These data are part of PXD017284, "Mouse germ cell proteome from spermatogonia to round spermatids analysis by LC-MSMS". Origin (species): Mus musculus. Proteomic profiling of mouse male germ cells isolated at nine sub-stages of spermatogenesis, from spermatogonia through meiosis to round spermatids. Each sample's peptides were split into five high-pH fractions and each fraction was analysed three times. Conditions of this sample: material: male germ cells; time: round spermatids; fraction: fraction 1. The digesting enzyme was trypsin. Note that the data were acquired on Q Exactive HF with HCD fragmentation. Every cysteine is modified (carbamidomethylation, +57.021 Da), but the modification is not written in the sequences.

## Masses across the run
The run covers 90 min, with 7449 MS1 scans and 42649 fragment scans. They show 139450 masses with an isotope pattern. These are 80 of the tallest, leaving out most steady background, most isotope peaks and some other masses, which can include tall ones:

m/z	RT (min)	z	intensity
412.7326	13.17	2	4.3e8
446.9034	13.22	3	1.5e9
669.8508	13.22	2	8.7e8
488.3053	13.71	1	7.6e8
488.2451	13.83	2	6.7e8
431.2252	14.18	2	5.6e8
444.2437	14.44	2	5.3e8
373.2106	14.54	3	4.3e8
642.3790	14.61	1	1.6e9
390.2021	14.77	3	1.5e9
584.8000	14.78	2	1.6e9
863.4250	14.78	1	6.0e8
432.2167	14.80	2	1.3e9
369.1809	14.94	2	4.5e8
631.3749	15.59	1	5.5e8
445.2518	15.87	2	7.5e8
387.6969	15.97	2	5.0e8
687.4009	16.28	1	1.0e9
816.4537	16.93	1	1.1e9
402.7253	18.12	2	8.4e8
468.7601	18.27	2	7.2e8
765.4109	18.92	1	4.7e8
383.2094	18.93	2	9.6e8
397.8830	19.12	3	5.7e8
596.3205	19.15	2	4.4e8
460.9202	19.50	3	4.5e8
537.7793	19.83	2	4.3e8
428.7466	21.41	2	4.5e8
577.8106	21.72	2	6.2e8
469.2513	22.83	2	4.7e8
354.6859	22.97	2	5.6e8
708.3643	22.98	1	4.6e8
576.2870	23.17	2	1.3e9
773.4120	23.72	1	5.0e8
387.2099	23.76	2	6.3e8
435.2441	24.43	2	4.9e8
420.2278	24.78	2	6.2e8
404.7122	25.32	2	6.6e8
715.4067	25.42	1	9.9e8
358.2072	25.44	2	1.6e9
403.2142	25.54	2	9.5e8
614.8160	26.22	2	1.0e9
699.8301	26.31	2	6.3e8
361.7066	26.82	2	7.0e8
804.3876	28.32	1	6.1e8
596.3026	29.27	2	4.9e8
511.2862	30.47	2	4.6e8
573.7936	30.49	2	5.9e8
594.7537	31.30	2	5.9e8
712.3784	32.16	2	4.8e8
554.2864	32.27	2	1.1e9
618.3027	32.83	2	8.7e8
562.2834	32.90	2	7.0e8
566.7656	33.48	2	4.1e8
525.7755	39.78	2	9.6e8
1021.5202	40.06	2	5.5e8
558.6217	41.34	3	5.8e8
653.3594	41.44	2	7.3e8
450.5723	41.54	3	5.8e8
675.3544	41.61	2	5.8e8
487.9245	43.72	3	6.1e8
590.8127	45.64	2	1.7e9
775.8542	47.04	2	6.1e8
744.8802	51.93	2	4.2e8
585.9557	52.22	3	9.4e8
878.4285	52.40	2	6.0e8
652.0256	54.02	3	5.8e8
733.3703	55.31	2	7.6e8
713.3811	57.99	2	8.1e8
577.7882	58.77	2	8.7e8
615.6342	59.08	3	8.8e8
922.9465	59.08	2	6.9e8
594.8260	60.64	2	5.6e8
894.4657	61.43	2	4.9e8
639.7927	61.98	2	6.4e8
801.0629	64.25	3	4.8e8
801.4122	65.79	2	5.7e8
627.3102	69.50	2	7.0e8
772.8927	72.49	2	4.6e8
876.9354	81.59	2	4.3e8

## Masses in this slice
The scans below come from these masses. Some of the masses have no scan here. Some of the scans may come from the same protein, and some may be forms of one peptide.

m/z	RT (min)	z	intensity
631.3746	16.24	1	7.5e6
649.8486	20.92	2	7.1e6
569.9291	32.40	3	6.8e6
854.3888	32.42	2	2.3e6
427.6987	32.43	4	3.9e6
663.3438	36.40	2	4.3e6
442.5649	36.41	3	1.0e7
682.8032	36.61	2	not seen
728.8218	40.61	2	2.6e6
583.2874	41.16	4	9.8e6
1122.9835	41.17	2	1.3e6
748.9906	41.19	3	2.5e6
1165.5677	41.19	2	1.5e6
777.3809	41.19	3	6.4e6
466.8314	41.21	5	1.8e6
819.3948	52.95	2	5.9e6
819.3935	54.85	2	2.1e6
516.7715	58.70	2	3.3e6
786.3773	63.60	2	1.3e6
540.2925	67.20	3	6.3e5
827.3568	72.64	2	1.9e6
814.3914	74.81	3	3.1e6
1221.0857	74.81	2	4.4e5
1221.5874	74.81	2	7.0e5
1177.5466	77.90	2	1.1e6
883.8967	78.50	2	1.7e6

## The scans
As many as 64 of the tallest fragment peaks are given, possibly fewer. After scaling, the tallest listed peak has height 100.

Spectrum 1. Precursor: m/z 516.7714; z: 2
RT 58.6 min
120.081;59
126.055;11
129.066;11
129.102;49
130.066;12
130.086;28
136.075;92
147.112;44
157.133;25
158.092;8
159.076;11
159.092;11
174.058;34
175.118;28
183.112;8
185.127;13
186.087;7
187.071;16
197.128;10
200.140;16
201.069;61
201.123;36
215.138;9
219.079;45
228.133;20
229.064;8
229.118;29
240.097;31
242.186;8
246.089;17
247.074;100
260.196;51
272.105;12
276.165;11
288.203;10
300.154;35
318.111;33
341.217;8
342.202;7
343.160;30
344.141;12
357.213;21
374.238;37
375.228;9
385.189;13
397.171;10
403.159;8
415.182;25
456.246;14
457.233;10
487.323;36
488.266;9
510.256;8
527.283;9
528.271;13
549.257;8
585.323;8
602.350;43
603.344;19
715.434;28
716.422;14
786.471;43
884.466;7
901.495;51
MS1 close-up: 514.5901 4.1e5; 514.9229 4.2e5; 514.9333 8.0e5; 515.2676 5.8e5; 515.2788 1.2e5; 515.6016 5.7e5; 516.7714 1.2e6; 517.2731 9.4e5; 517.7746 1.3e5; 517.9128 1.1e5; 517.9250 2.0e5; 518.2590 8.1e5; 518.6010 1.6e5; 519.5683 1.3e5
Fragment assignments:
147.11	y(1)
260.20	y(2)
374.24	y(3)
487.32	y(4)
602.35	y(5)
715.43	y(6)
786.47	y(7)
901.50	y(8)
247.07	b(2)
318.11	b(3)
129.10	y(1)-H2O
130.09	y(1)-NH3
242.19	y(2)-H2O
357.21	y(3)-NH3
585.32	y(5)-NH3
884.47	y(8)-NH3
229.06	b(2)-H2O
219.08	a(2)
300.15	int(N(+0.98)AL)
341.22	int(LNL)
342.20	int(LDL)
343.16	int(DLN)
415.18	int(N(+0.98)ALD)
456.25	int(LDLN)
Top candidate: MN(+0.98)ALDLNLK
Conf.: 0.99
Source protein: Heme oxygenase 2 (Hmox2, O70252)

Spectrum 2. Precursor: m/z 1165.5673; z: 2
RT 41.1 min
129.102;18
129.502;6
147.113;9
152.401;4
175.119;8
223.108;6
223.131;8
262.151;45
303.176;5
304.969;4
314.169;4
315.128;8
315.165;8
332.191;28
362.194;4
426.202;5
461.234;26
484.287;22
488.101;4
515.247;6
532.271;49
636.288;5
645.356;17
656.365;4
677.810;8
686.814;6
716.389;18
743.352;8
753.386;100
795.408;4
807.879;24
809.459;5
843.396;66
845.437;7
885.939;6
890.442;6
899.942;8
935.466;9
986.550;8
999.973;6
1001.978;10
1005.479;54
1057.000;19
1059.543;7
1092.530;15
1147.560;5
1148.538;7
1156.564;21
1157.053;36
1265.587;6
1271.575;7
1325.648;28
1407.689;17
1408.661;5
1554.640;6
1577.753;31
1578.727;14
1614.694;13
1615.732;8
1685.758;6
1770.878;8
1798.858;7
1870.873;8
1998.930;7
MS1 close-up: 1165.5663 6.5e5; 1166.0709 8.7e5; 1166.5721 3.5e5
Fragment assignments:
147.11	y(1)
332.19	y(3)
461.23	y(4)
532.27	y(5)
645.36	y(6)
716.39	y(7)
845.44	y(8)
1325.65	y(12)
1577.75	y(14)
1001.98	y(18)^2
484.29	b(4)
753.39	b(7)
890.44	b(8)
1005.48	b(9)
1271.58	b(11)
636.29	b(11)^2
686.81	b(12)^2
743.35	b(13)^2
807.88	b(14)^2
1685.76	b(15)
843.40	b(15)^2
1798.86	b(16)
899.94	b(16)^2
935.47	b(17)^2
1998.93	b(18)
999.97	b(18)^2
1057.00	b(19)^2
1092.53	b(20)^2
129.10	y(1)-H2O
315.17	y(3)-NH3
515.25	y(5)-NH3
677.81	b(12)-H2O^2
1770.88	a(16)
1156.56	precursor-H2O^2
1157.05	precursor-NH3^2
314.17	int(LEA)
315.13	int(AEN)
Top candidate: IVDRPGDHDHETLEAIAENAK
Conf.: 0.99
Source protein: CCA tRNA nucleotidyltransferase 1, mitochondrial (Trnt1, Q8K1J6)

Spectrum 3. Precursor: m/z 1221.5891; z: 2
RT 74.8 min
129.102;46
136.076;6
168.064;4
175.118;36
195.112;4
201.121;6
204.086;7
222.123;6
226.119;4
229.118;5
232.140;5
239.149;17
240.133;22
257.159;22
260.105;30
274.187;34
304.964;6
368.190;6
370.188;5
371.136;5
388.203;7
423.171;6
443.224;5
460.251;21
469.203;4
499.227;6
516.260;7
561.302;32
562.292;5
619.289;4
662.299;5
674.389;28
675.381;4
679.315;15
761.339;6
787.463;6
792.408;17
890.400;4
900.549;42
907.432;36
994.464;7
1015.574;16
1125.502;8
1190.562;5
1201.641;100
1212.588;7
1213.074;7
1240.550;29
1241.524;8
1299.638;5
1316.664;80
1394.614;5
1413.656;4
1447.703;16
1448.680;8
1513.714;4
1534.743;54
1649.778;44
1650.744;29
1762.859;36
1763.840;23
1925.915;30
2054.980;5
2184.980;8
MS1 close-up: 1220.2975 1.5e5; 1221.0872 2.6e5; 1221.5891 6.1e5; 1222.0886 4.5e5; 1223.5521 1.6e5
Fragment assignments:
175.12	y(1)
274.19	y(2)
460.25	y(4)
561.30	y(5)
674.39	y(6)
787.46	y(7)
900.55	y(8)
1015.57	y(9)
1201.64	y(11)
1316.66	y(12)
1447.70	y(13)
1534.74	y(14)
1649.78	y(15)
1762.86	y(16)
1925.92	y(17)
2184.98	y(19)
257.16	b(2)
388.20	b(3)
516.26	b(4)
679.32	b(5)
792.41	b(6)
907.43	b(7)
994.46	b(8)
1125.50	b(9)
443.22	y(4)-NH3
1299.64	y(12)-NH3
239.15	b(2)-H2O
240.13	b(2)-NH3
370.19	b(3)-H2O
499.23	b(4)-NH3
662.30	b(5)-NH3
890.40	b(7)-NH3
1212.59	precursor-NH3^2
201.12	int(LD-CO)
229.12	int(LD)
260.11	int(QM)
423.17	int(MQY)
136.08	imm Y
Top candidate: KQMQYLDSMN(+0.98)GEDLLLTGEVR as its M+1 isotope
Conf.: 0.90
Source protein: Ubiquinol-cytochrome c reductase complex assembly factor 1 (Uqcc1, Q9CWU6)

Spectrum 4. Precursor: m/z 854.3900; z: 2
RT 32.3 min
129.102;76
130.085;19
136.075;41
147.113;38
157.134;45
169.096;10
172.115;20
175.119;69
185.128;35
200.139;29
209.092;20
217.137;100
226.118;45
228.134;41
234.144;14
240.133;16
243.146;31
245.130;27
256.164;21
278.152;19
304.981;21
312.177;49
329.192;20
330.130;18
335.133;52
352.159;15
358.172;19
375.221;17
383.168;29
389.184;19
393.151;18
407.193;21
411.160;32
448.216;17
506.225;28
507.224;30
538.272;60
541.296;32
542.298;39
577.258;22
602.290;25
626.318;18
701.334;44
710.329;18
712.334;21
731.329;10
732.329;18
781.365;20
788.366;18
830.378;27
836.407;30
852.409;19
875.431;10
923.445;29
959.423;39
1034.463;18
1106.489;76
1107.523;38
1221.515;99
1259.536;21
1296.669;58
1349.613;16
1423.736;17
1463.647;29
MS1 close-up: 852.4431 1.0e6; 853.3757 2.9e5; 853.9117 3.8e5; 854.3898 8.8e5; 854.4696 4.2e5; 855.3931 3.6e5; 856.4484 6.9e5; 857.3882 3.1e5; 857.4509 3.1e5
Fragment assignments:
175.12	y(1)
312.18	y(2)
538.27	y(4)
701.33	y(5)
830.38	y(6)
959.42	y(7)
1106.49	y(8)
1221.52	y(9)
1349.61	y(10)
1463.65	y(11)
732.33	y(11)^2
245.13	b(2)
602.29	b(5)
217.14	a(2)
358.17	int(NKD)
136.08	imm Y
Top candidate: MINKDFEEYPEHR
Conf.: 0.99
Source protein: Exportin-1 (Xpo1, Q6P5F9)

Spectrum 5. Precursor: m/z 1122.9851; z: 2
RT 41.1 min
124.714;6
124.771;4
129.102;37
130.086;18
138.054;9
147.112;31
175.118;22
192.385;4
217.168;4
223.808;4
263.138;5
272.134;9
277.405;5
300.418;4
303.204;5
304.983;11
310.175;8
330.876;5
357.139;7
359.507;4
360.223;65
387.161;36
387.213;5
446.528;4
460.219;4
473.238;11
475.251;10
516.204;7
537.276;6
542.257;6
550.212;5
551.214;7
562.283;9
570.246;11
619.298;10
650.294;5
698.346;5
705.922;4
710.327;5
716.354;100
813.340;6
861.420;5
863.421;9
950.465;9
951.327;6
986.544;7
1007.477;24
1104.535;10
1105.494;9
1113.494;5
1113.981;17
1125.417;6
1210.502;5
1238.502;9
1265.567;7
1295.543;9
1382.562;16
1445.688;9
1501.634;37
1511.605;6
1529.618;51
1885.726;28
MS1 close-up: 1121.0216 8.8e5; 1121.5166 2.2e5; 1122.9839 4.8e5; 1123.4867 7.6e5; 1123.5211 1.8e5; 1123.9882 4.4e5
Fragment assignments:
147.11	y(1)
303.20	y(3)
360.22	y(4)
475.25	y(5)
562.28	y(6)
619.30	y(7)
716.35	y(8)
863.42	y(9)
950.47	y(10)
1007.48	y(11)
698.35	y(15)^2
272.13	b(2)
387.16	b(3)
516.20	b(4)
1125.42	b(10)
1238.50	b(11)
1382.56	b(13)
1529.62	b(14)
1885.73	b(18)
129.10	y(1)-H2O
130.09	y(1)-NH3
1511.61	b(14)-H2O
1210.50	a(11)
1113.98	precursor-H2O^2
357.14	int(PGSD)
Top candidate: RDDECSSTSSLGSFPGSDGGVK
Conf.: 0.99
Source protein: Ubiquitin carboxyl-terminal hydrolase 4 (Usp4, P35123)

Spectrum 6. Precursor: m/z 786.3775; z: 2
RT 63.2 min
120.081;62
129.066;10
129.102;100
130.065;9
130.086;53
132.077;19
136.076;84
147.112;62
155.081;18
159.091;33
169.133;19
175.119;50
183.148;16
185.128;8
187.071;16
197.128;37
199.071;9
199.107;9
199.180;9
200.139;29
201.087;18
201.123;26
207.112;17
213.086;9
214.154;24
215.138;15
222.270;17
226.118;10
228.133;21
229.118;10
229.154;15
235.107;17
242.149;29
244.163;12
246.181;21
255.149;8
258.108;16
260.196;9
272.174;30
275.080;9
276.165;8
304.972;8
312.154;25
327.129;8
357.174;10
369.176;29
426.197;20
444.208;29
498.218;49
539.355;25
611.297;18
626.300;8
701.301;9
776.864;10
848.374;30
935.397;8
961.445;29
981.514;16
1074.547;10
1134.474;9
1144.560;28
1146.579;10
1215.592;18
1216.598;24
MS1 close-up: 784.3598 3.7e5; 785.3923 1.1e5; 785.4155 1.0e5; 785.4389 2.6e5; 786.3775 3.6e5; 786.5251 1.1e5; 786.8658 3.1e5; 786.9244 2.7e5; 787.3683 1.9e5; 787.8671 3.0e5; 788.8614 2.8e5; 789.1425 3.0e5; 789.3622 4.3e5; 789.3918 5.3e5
Fragment assignments:
147.11	y(1)
701.30	y(6)
848.37	y(7)
961.45	y(8)
1074.55	y(9)
197.13	b(2)
312.15	b(3)
369.18	b(4)
498.22	b(5)
611.30	b(6)
129.10	y(1)-H2O
130.09	y(1)-NH3
169.13	a(2)
120.08	imm F
Top candidate: (+26.02)-LGDGELLFECAGHK
Conf.: 0.90
Source protein: Angio-associated migratory cell protein (Aamp, J3QN89)

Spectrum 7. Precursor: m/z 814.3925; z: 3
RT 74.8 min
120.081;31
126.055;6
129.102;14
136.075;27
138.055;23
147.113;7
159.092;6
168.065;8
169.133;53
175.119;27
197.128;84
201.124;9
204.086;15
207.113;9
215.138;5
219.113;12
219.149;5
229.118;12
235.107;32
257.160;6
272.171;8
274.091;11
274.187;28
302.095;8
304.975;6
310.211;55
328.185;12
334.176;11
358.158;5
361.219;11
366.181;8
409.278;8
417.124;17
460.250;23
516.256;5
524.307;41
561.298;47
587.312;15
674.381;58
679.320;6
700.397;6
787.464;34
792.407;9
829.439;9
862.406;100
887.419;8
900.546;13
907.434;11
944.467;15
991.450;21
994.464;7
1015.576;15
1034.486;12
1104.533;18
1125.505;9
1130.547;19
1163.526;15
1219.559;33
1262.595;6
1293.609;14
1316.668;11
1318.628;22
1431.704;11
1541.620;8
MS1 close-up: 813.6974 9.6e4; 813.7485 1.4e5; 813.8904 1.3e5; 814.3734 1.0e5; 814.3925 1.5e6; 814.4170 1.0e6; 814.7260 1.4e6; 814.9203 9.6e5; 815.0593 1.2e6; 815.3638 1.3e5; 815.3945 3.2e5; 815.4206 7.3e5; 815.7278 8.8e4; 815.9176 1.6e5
Fragment assignments:
175.12	y(1)
274.19	y(2)
460.25	y(4)
561.30	y(5)
674.38	y(6)
787.46	y(7)
900.55	y(8)
1015.58	y(9)
1316.67	y(12)
257.16	b(2)
516.26	b(4)
679.32	b(5)
792.41	b(6)
907.43	b(7)
994.46	b(8)
1125.51	b(9)
1541.62	b(13)
120.08	b(2)-H2O^2
302.10	int(N(+0.98)GE)
358.16	int(EDL)
417.12	int(N(+0.98)GED)
136.08	imm Y
Top candidate: KQMQYLDSMN(+0.98)GEDLLLTGEVR
Conf.: 0.95
Source protein: Ubiquinol-cytochrome c reductase complex assembly factor 1 (Uqcc1, Q9CWU6)

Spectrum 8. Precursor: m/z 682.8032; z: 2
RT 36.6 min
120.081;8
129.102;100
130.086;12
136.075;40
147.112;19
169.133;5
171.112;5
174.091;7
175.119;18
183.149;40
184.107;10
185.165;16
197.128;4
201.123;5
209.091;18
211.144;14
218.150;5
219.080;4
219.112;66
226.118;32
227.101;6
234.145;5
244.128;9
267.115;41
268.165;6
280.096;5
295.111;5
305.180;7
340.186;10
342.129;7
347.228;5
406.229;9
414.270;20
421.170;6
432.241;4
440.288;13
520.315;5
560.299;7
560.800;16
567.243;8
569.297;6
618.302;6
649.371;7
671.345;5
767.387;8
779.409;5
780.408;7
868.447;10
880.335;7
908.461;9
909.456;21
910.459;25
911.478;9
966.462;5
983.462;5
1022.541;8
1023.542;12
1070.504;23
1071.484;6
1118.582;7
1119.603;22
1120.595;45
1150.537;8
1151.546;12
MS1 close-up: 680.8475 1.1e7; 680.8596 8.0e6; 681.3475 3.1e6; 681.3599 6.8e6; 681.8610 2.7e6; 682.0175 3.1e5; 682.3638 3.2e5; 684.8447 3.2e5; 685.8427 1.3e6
Fragment assignments:
147.11	y(1)
234.15	y(2)
347.23	y(3)
767.39	y(6)
868.45	y(7)
983.46	y(8)
1070.50	y(9)
295.11	b(2)
129.10	y(1)-H2O
130.09	y(1)-NH3
267.12	a(2)
136.08	imm Y
Top candidate: YMSN(+0.98)TYEQLSK
Conf.: 0.95
Source protein: Ubiquitin carboxyl-terminal hydrolase 4 (Usp4, P35123)

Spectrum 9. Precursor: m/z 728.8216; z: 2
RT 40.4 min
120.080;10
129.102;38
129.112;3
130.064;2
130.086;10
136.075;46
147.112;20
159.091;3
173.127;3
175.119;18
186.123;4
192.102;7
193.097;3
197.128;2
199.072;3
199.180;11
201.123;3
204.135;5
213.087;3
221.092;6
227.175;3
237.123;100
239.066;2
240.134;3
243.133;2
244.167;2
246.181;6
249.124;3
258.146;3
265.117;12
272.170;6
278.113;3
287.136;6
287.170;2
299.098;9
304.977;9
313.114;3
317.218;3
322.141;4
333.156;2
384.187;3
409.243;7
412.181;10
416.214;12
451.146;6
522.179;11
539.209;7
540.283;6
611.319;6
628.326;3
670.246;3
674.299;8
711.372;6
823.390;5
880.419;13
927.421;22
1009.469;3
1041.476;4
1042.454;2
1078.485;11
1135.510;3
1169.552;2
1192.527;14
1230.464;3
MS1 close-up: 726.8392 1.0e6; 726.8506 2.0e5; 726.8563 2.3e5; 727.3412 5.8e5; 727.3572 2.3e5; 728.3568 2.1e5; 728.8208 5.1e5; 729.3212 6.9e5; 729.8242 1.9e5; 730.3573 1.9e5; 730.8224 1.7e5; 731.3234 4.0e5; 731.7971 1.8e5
Fragment assignments:
147.11	y(1)
204.14	y(2)
674.30	y(6)
1230.46	y(10)
227.18	b(2)
880.42	b(7)
1009.47	b(8)
129.10	y(1)-H2O
130.09	y(1)-NH3
186.12	y(2)-H2O
199.18	a(2)
136.08	imm Y
Top candidate: IIN(+0.98)DYYPEEDGK
Conf.: 0.25
Source protein: Eukaryotic translation initiation factor 3 subunit B (Eif3b, Q8JZQ9), if the peptide is right

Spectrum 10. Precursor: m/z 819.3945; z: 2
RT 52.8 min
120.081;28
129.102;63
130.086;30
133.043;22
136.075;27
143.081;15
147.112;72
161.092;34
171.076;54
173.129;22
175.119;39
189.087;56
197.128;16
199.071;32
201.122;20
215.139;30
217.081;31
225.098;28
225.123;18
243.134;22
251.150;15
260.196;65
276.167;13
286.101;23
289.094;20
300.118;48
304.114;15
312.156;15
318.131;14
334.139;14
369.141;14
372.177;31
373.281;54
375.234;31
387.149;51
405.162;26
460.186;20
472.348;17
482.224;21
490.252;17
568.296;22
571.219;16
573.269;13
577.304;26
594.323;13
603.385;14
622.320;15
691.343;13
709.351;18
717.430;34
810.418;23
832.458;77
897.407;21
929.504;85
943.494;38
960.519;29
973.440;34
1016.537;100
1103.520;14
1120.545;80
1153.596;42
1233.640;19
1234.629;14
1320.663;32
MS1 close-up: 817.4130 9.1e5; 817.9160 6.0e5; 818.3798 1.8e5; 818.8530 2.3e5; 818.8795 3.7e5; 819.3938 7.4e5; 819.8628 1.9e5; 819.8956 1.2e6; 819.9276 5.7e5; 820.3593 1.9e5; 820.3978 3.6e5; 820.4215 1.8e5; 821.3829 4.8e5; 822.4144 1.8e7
Fragment assignments:
147.11	y(1)
260.20	y(2)
373.28	y(3)
472.35	y(4)
603.39	y(5)
717.43	y(6)
832.46	y(7)
960.52	y(8)
1120.55	y(9)
1233.64	y(10)
1320.66	y(11)
189.09	b(2)
318.13	b(3)
405.16	b(4)
129.10	y(1)-H2O
130.09	y(1)-NH3
943.49	y(8)-NH3
1103.52	y(9)-NH3
171.08	b(2)-H2O
300.12	b(3)-H2O
387.15	b(4)-H2O
161.09	a(2)
173.13	int(SL-CO)
199.07	int(SE-H2O)
201.12	int(SL)
217.08	int(SE)
286.10	int(SES-H2O)
289.09	int(CQ)
304.11	int(SES)
460.19	int(N(+0.98)NMV)
133.04	imm C(cam)
Top candidate: TSESLCQN(+0.98)NMVILK
Conf.: 0.90
Next best: TSESLCQNN(+0.98)MVILK - 0.10
These differ only in where the modification sits.
Source protein: Exportin-1 (Xpo1, Q6P5F9)

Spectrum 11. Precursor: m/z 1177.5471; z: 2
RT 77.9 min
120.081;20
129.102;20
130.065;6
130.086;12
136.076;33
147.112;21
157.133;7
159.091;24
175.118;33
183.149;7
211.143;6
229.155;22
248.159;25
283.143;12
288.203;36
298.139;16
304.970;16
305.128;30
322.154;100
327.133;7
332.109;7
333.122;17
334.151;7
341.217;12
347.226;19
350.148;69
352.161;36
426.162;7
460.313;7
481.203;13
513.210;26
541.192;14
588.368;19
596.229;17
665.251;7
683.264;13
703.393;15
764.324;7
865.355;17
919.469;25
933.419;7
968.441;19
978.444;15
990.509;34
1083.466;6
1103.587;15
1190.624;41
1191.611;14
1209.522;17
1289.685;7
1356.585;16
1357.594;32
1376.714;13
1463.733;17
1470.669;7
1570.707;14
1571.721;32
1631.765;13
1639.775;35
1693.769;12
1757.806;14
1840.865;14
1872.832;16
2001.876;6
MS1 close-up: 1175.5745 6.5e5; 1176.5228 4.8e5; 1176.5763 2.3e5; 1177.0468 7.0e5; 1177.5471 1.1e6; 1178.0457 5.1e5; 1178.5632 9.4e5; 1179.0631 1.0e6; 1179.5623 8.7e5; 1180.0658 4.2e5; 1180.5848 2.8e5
Fragment assignments:
147.11	y(1)
248.16	y(2)
347.23	y(3)
460.31	y(4)
588.37	y(5)
703.39	y(6)
919.47	y(8)
990.51	y(9)
1103.59	y(10)
1190.62	y(11)
1289.69	y(12)
1376.71	y(13)
1840.87	y(17)
350.15	b(2)
513.21	b(3)
129.10	y(1)-H2O
130.09	y(1)-NH3
322.15	a(2)
327.13	int(YY)
332.11	int(SED)
341.22	int(QIV)
426.16	int(YFD)
541.19	int(YFDD)
120.08	imm F
136.08	imm Y
159.09	imm W
Top candidate: WYYFDDSSVSLASEDQIVTK as its M+1 isotope
Conf.: 0.99
Source protein: Ubiquitin carboxyl-terminal hydrolase 4 (Usp4, P35123)

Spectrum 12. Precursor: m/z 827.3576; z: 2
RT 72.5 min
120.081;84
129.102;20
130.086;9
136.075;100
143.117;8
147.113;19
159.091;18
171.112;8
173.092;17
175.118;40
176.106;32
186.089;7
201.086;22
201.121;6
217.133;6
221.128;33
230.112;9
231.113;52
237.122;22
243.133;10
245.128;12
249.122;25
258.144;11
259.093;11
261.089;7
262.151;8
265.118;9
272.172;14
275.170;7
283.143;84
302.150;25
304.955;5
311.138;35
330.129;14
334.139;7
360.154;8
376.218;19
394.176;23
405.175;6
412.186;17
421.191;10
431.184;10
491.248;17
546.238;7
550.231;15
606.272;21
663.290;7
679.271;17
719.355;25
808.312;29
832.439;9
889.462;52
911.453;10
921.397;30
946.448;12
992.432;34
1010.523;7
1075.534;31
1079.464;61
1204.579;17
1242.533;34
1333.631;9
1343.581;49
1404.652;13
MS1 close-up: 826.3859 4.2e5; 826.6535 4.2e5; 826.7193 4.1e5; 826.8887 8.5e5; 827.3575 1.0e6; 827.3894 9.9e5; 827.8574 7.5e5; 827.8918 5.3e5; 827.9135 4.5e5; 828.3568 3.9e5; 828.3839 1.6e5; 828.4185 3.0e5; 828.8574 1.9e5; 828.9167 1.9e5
Fragment assignments:
175.12	y(1)
421.19	y(3)
550.23	y(4)
679.27	y(5)
808.31	y(6)
921.40	y(7)
992.43	y(8)
1079.46	y(9)
1242.53	y(10)
1343.58	y(11)
311.14	b(2)
412.19	b(3)
663.29	y(11)-H2O^2
394.18	b(3)-H2O
283.14	a(2)
221.13	int(FT-CO)
231.11	int(FT-H2O)
237.12	int(TY-CO)
243.13	int(LE)
249.12	int(FT)
259.09	int(EE)
261.09	int(EM)
265.12	int(TY)
120.08	imm F
136.08	imm Y
Top candidate: YFTYSALEEEMDR
Conf.: 0.99
Source protein: Heme oxygenase 2 (Hmox2, O70252)

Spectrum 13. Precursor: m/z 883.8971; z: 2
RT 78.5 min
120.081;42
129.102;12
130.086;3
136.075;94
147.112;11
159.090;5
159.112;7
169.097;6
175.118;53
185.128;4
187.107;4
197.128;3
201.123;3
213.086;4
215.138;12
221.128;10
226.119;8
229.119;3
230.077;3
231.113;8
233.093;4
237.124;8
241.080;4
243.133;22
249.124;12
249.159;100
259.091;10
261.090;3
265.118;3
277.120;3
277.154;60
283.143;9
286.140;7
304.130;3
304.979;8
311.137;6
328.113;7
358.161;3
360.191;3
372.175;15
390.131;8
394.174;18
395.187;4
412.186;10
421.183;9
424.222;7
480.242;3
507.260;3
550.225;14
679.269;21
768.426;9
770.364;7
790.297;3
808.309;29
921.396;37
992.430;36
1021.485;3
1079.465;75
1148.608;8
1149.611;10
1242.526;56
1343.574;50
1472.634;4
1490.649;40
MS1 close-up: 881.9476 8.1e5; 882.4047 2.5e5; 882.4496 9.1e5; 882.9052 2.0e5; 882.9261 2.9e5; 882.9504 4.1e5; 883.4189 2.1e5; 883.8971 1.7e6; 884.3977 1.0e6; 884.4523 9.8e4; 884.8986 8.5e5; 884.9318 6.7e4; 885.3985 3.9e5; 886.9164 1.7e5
Relative to scan 12, this peptide measures about 113.08 Da heavier. The peaks in common include scan 12's y(4), y(5), y(6), y(7), y(8), y(9), y(10) and y(11). Shifted by that mass: scan 12's b(2) to 424.22 (b(3) here).
Fragment assignments:
175.12	y(1)
421.18	y(3)
550.23	y(4)
679.27	y(5)
808.31	y(6)
921.40	y(7)
992.43	y(8)
1079.47	y(9)
1242.53	y(10)
1343.57	y(11)
1490.65	y(12)
277.15	b(2)
424.22	b(3)
790.30	y(6)-H2O
1472.63	y(12)-H2O
507.26	b(4)-H2O
249.16	a(2)
185.13	int(AL)
215.14	int(LE-CO)
221.13	int(FT-CO)
231.11	int(FT-H2O)
233.09	int(EM-CO)
237.12	int(TY-CO)
241.08	int(EE-H2O)
243.13	int(LE)
249.12	int(FT)
259.09	int(EE)
261.09	int(EM)
265.12	int(TY)
283.14	int(YF-CO)
311.14	int(YF)
372.18	int(LEE)
390.13	int(EEM)
394.17	int(YFT-H2O)
412.19	int(YFT)
120.08	imm F
136.08	imm Y
Top candidate: LYFTYSALEEEMDR
Conf.: 0.99
Source protein: Heme oxygenase 2 (Hmox2, O70252)

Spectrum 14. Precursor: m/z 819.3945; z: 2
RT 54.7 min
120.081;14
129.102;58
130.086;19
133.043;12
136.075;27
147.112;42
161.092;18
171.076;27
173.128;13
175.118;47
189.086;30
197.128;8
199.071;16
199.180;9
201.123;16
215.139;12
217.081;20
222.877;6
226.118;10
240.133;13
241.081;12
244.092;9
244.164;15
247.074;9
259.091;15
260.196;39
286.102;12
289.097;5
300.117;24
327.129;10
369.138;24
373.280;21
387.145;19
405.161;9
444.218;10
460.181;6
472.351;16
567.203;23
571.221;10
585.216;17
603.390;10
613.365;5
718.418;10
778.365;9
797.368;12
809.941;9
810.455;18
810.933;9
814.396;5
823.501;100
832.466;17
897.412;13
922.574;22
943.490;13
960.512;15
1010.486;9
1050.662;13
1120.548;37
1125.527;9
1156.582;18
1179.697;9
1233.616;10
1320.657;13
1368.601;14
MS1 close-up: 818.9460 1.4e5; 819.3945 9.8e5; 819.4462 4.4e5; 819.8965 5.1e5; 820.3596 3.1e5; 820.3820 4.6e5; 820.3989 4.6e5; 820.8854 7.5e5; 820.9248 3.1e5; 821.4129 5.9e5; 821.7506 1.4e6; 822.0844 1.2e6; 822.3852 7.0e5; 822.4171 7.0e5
The same precursor as scan 10, but 2 min later. A modification may sit on another residue here, which would move the fragments between the two sites. Recurring here: that scan's y(3), y(4), y(5), y(7), y(8), y(9), y(10) and y(11).
Fragment assignments:
147.11	y(1)
260.20	y(2)
373.28	y(3)
472.35	y(4)
603.39	y(5)
718.42	y(6)
832.47	y(7)
960.51	y(8)
1120.55	y(9)
1233.62	y(10)
1320.66	y(11)
189.09	b(2)
405.16	b(4)
129.10	y(1)-H2O
130.09	y(1)-NH3
943.49	y(8)-NH3
171.08	b(2)-H2O
300.12	b(3)-H2O
387.15	b(4)-H2O
161.09	a(2)
133.04	imm C(cam)
Top candidate: TSESLCQNN(+0.98)MVILK
Conf.: 0.95
Source protein: Exportin-1 (Xpo1, Q6P5F9)

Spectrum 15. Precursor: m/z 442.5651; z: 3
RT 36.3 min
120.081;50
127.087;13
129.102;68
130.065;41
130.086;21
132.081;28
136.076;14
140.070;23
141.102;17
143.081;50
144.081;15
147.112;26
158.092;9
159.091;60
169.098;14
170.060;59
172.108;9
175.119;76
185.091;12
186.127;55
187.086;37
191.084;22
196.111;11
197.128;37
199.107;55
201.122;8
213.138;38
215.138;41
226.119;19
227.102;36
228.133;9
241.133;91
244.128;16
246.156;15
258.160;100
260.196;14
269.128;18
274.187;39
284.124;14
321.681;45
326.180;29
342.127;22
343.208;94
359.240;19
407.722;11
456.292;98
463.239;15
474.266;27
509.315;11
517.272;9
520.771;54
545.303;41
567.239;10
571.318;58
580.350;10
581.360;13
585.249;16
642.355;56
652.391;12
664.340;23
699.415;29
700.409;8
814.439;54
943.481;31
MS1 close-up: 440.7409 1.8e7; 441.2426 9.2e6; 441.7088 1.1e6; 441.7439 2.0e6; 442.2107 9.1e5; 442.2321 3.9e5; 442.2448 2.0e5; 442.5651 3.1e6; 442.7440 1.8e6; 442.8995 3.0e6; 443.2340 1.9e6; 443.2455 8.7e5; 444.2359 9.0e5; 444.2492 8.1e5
Fragment assignments:
175.12	y(1)
246.16	y(2)
343.21	y(3)
172.11	y(3)^2
456.29	y(4)
571.32	y(5)
699.42	y(6)
814.44	y(7)
407.72	y(7)^2
943.48	y(8)
520.77	y(9)^2
158.09	y(1)-NH3
326.18	y(3)-NH3
463.24	y(8)-H2O^2
258.16	a(2)
342.13	int(PED)
585.25	int(PEDKD)
159.09	imm W
Top candidate: WVPEDKDIPAR
Conf.: 0.99
Source protein: Eukaryotic translation initiation factor 3 subunit B (Eif3b, Q8JZQ9)

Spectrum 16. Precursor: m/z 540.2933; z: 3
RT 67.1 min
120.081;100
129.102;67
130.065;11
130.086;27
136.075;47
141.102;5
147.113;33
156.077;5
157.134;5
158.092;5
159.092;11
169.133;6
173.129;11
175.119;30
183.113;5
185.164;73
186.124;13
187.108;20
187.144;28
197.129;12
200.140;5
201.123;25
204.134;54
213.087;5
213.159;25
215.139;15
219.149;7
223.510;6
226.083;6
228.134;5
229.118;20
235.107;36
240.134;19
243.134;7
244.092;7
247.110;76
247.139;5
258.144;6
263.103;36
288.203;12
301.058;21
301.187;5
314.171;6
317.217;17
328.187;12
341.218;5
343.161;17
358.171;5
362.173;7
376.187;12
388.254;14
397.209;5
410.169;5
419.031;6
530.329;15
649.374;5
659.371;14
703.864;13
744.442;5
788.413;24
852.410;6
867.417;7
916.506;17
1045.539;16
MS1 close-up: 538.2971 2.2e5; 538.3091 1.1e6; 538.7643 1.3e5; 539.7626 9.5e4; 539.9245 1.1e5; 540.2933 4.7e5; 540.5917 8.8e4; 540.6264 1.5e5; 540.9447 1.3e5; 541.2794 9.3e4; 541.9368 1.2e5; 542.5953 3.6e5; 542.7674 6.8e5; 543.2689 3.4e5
Fragment assignments:
147.11	y(1)
204.13	y(2)
317.22	y(3)
388.25	y(4)
530.33	y(6)
659.37	y(7)
788.41	y(8)
916.51	y(9)
703.86	y(13)^2
213.16	b(2)
328.19	b(3)
129.10	y(1)-H2O
130.09	y(1)-NH3
186.12	y(2)-H2O
187.11	y(2)-NH3
185.16	a(2)
201.12	int(LD-CO)
229.12	int(LD)
235.11	int(DF-CO)
240.13	int(EK-H2O)
258.14	int(EK)
263.10	int(DF)
343.16	int(EAAA)
362.17	int(DFV)
376.19	int(LDF)
120.08	imm F
Top candidate: VLDFVEKEEAAALGK
Conf.: 0.99
Source protein: Tripartite motif-containing 80 (Trim80, Q3V061)

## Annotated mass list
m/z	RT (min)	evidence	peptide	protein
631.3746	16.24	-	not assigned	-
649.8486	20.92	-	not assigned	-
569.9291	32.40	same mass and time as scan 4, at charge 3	MINKDFEEYPEHR	Xpo1
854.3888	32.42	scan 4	MINKDFEEYPEHR	Xpo1
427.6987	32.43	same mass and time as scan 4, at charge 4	MINKDFEEYPEHR	Xpo1
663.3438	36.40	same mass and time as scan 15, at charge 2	WVPEDKDIPAR	Eif3b
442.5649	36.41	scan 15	WVPEDKDIPAR	Eif3b
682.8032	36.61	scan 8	YMSN(+0.98)TYEQLSK	Usp4
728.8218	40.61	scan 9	IIN(+0.98)DYYPEEDGK (only a guess)	Eif3b, if the peptide is right
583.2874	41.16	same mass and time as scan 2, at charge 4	IVDRPGDHDHETLEAIAENAK	Trnt1
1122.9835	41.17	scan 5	RDDECSSTSSLGSFPGSDGGVK	Usp4
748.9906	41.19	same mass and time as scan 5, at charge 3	RDDECSSTSSLGSFPGSDGGVK	Usp4
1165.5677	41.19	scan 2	IVDRPGDHDHETLEAIAENAK	Trnt1
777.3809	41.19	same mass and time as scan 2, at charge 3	IVDRPGDHDHETLEAIAENAK	Trnt1
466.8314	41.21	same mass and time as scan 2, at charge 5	IVDRPGDHDHETLEAIAENAK	Trnt1
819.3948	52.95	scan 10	TSESLCQN(+0.98)NMVILK (site uncertain)	Xpo1
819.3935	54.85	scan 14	TSESLCQNN(+0.98)MVILK	Xpo1
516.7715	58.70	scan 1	MN(+0.98)ALDLNLK	Hmox2
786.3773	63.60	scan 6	(+26.02)-LGDGELLFECAGHK	Aamp
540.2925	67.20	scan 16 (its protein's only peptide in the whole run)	VLDFVEKEEAAALGK	Trim80 (rests on one peptide)
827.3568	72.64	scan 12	YFTYSALEEEMDR	Hmox2
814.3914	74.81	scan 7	KQMQYLDSMN(+0.98)GEDLLLTGEVR	Uqcc1
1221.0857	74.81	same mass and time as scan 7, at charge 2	KQMQYLDSMN(+0.98)GEDLLLTGEVR	Uqcc1
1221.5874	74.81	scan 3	KQMQYLDSMN(+0.98)GEDLLLTGEVR as its M+1 isotope	Uqcc1
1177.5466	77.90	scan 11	WYYFDDSSVSLASEDQIVTK as its M+1 isotope	Usp4
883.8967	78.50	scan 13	LYFTYSALEEEMDR	Hmox2

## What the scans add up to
- Scans 1, 12 and 13: 3 peptides of Heme oxygenase 2 (Hmox2, O70252). These scans cover residues 73-86 and 205-213 of its 315 residues.
- Scans 4, 10 and 14: 2 peptides of Exportin-1 (Xpo1, Q6P5F9). These scans cover residues 159-172 and 833-845 of its 1071 residues.
- Scans 5, 8 and 11: 3 peptides of Ubiquitin carboxyl-terminal hydrolase 4 (Usp4, P35123). These scans cover residues 187-197, 893-912 and 922-943 of its 962 residues.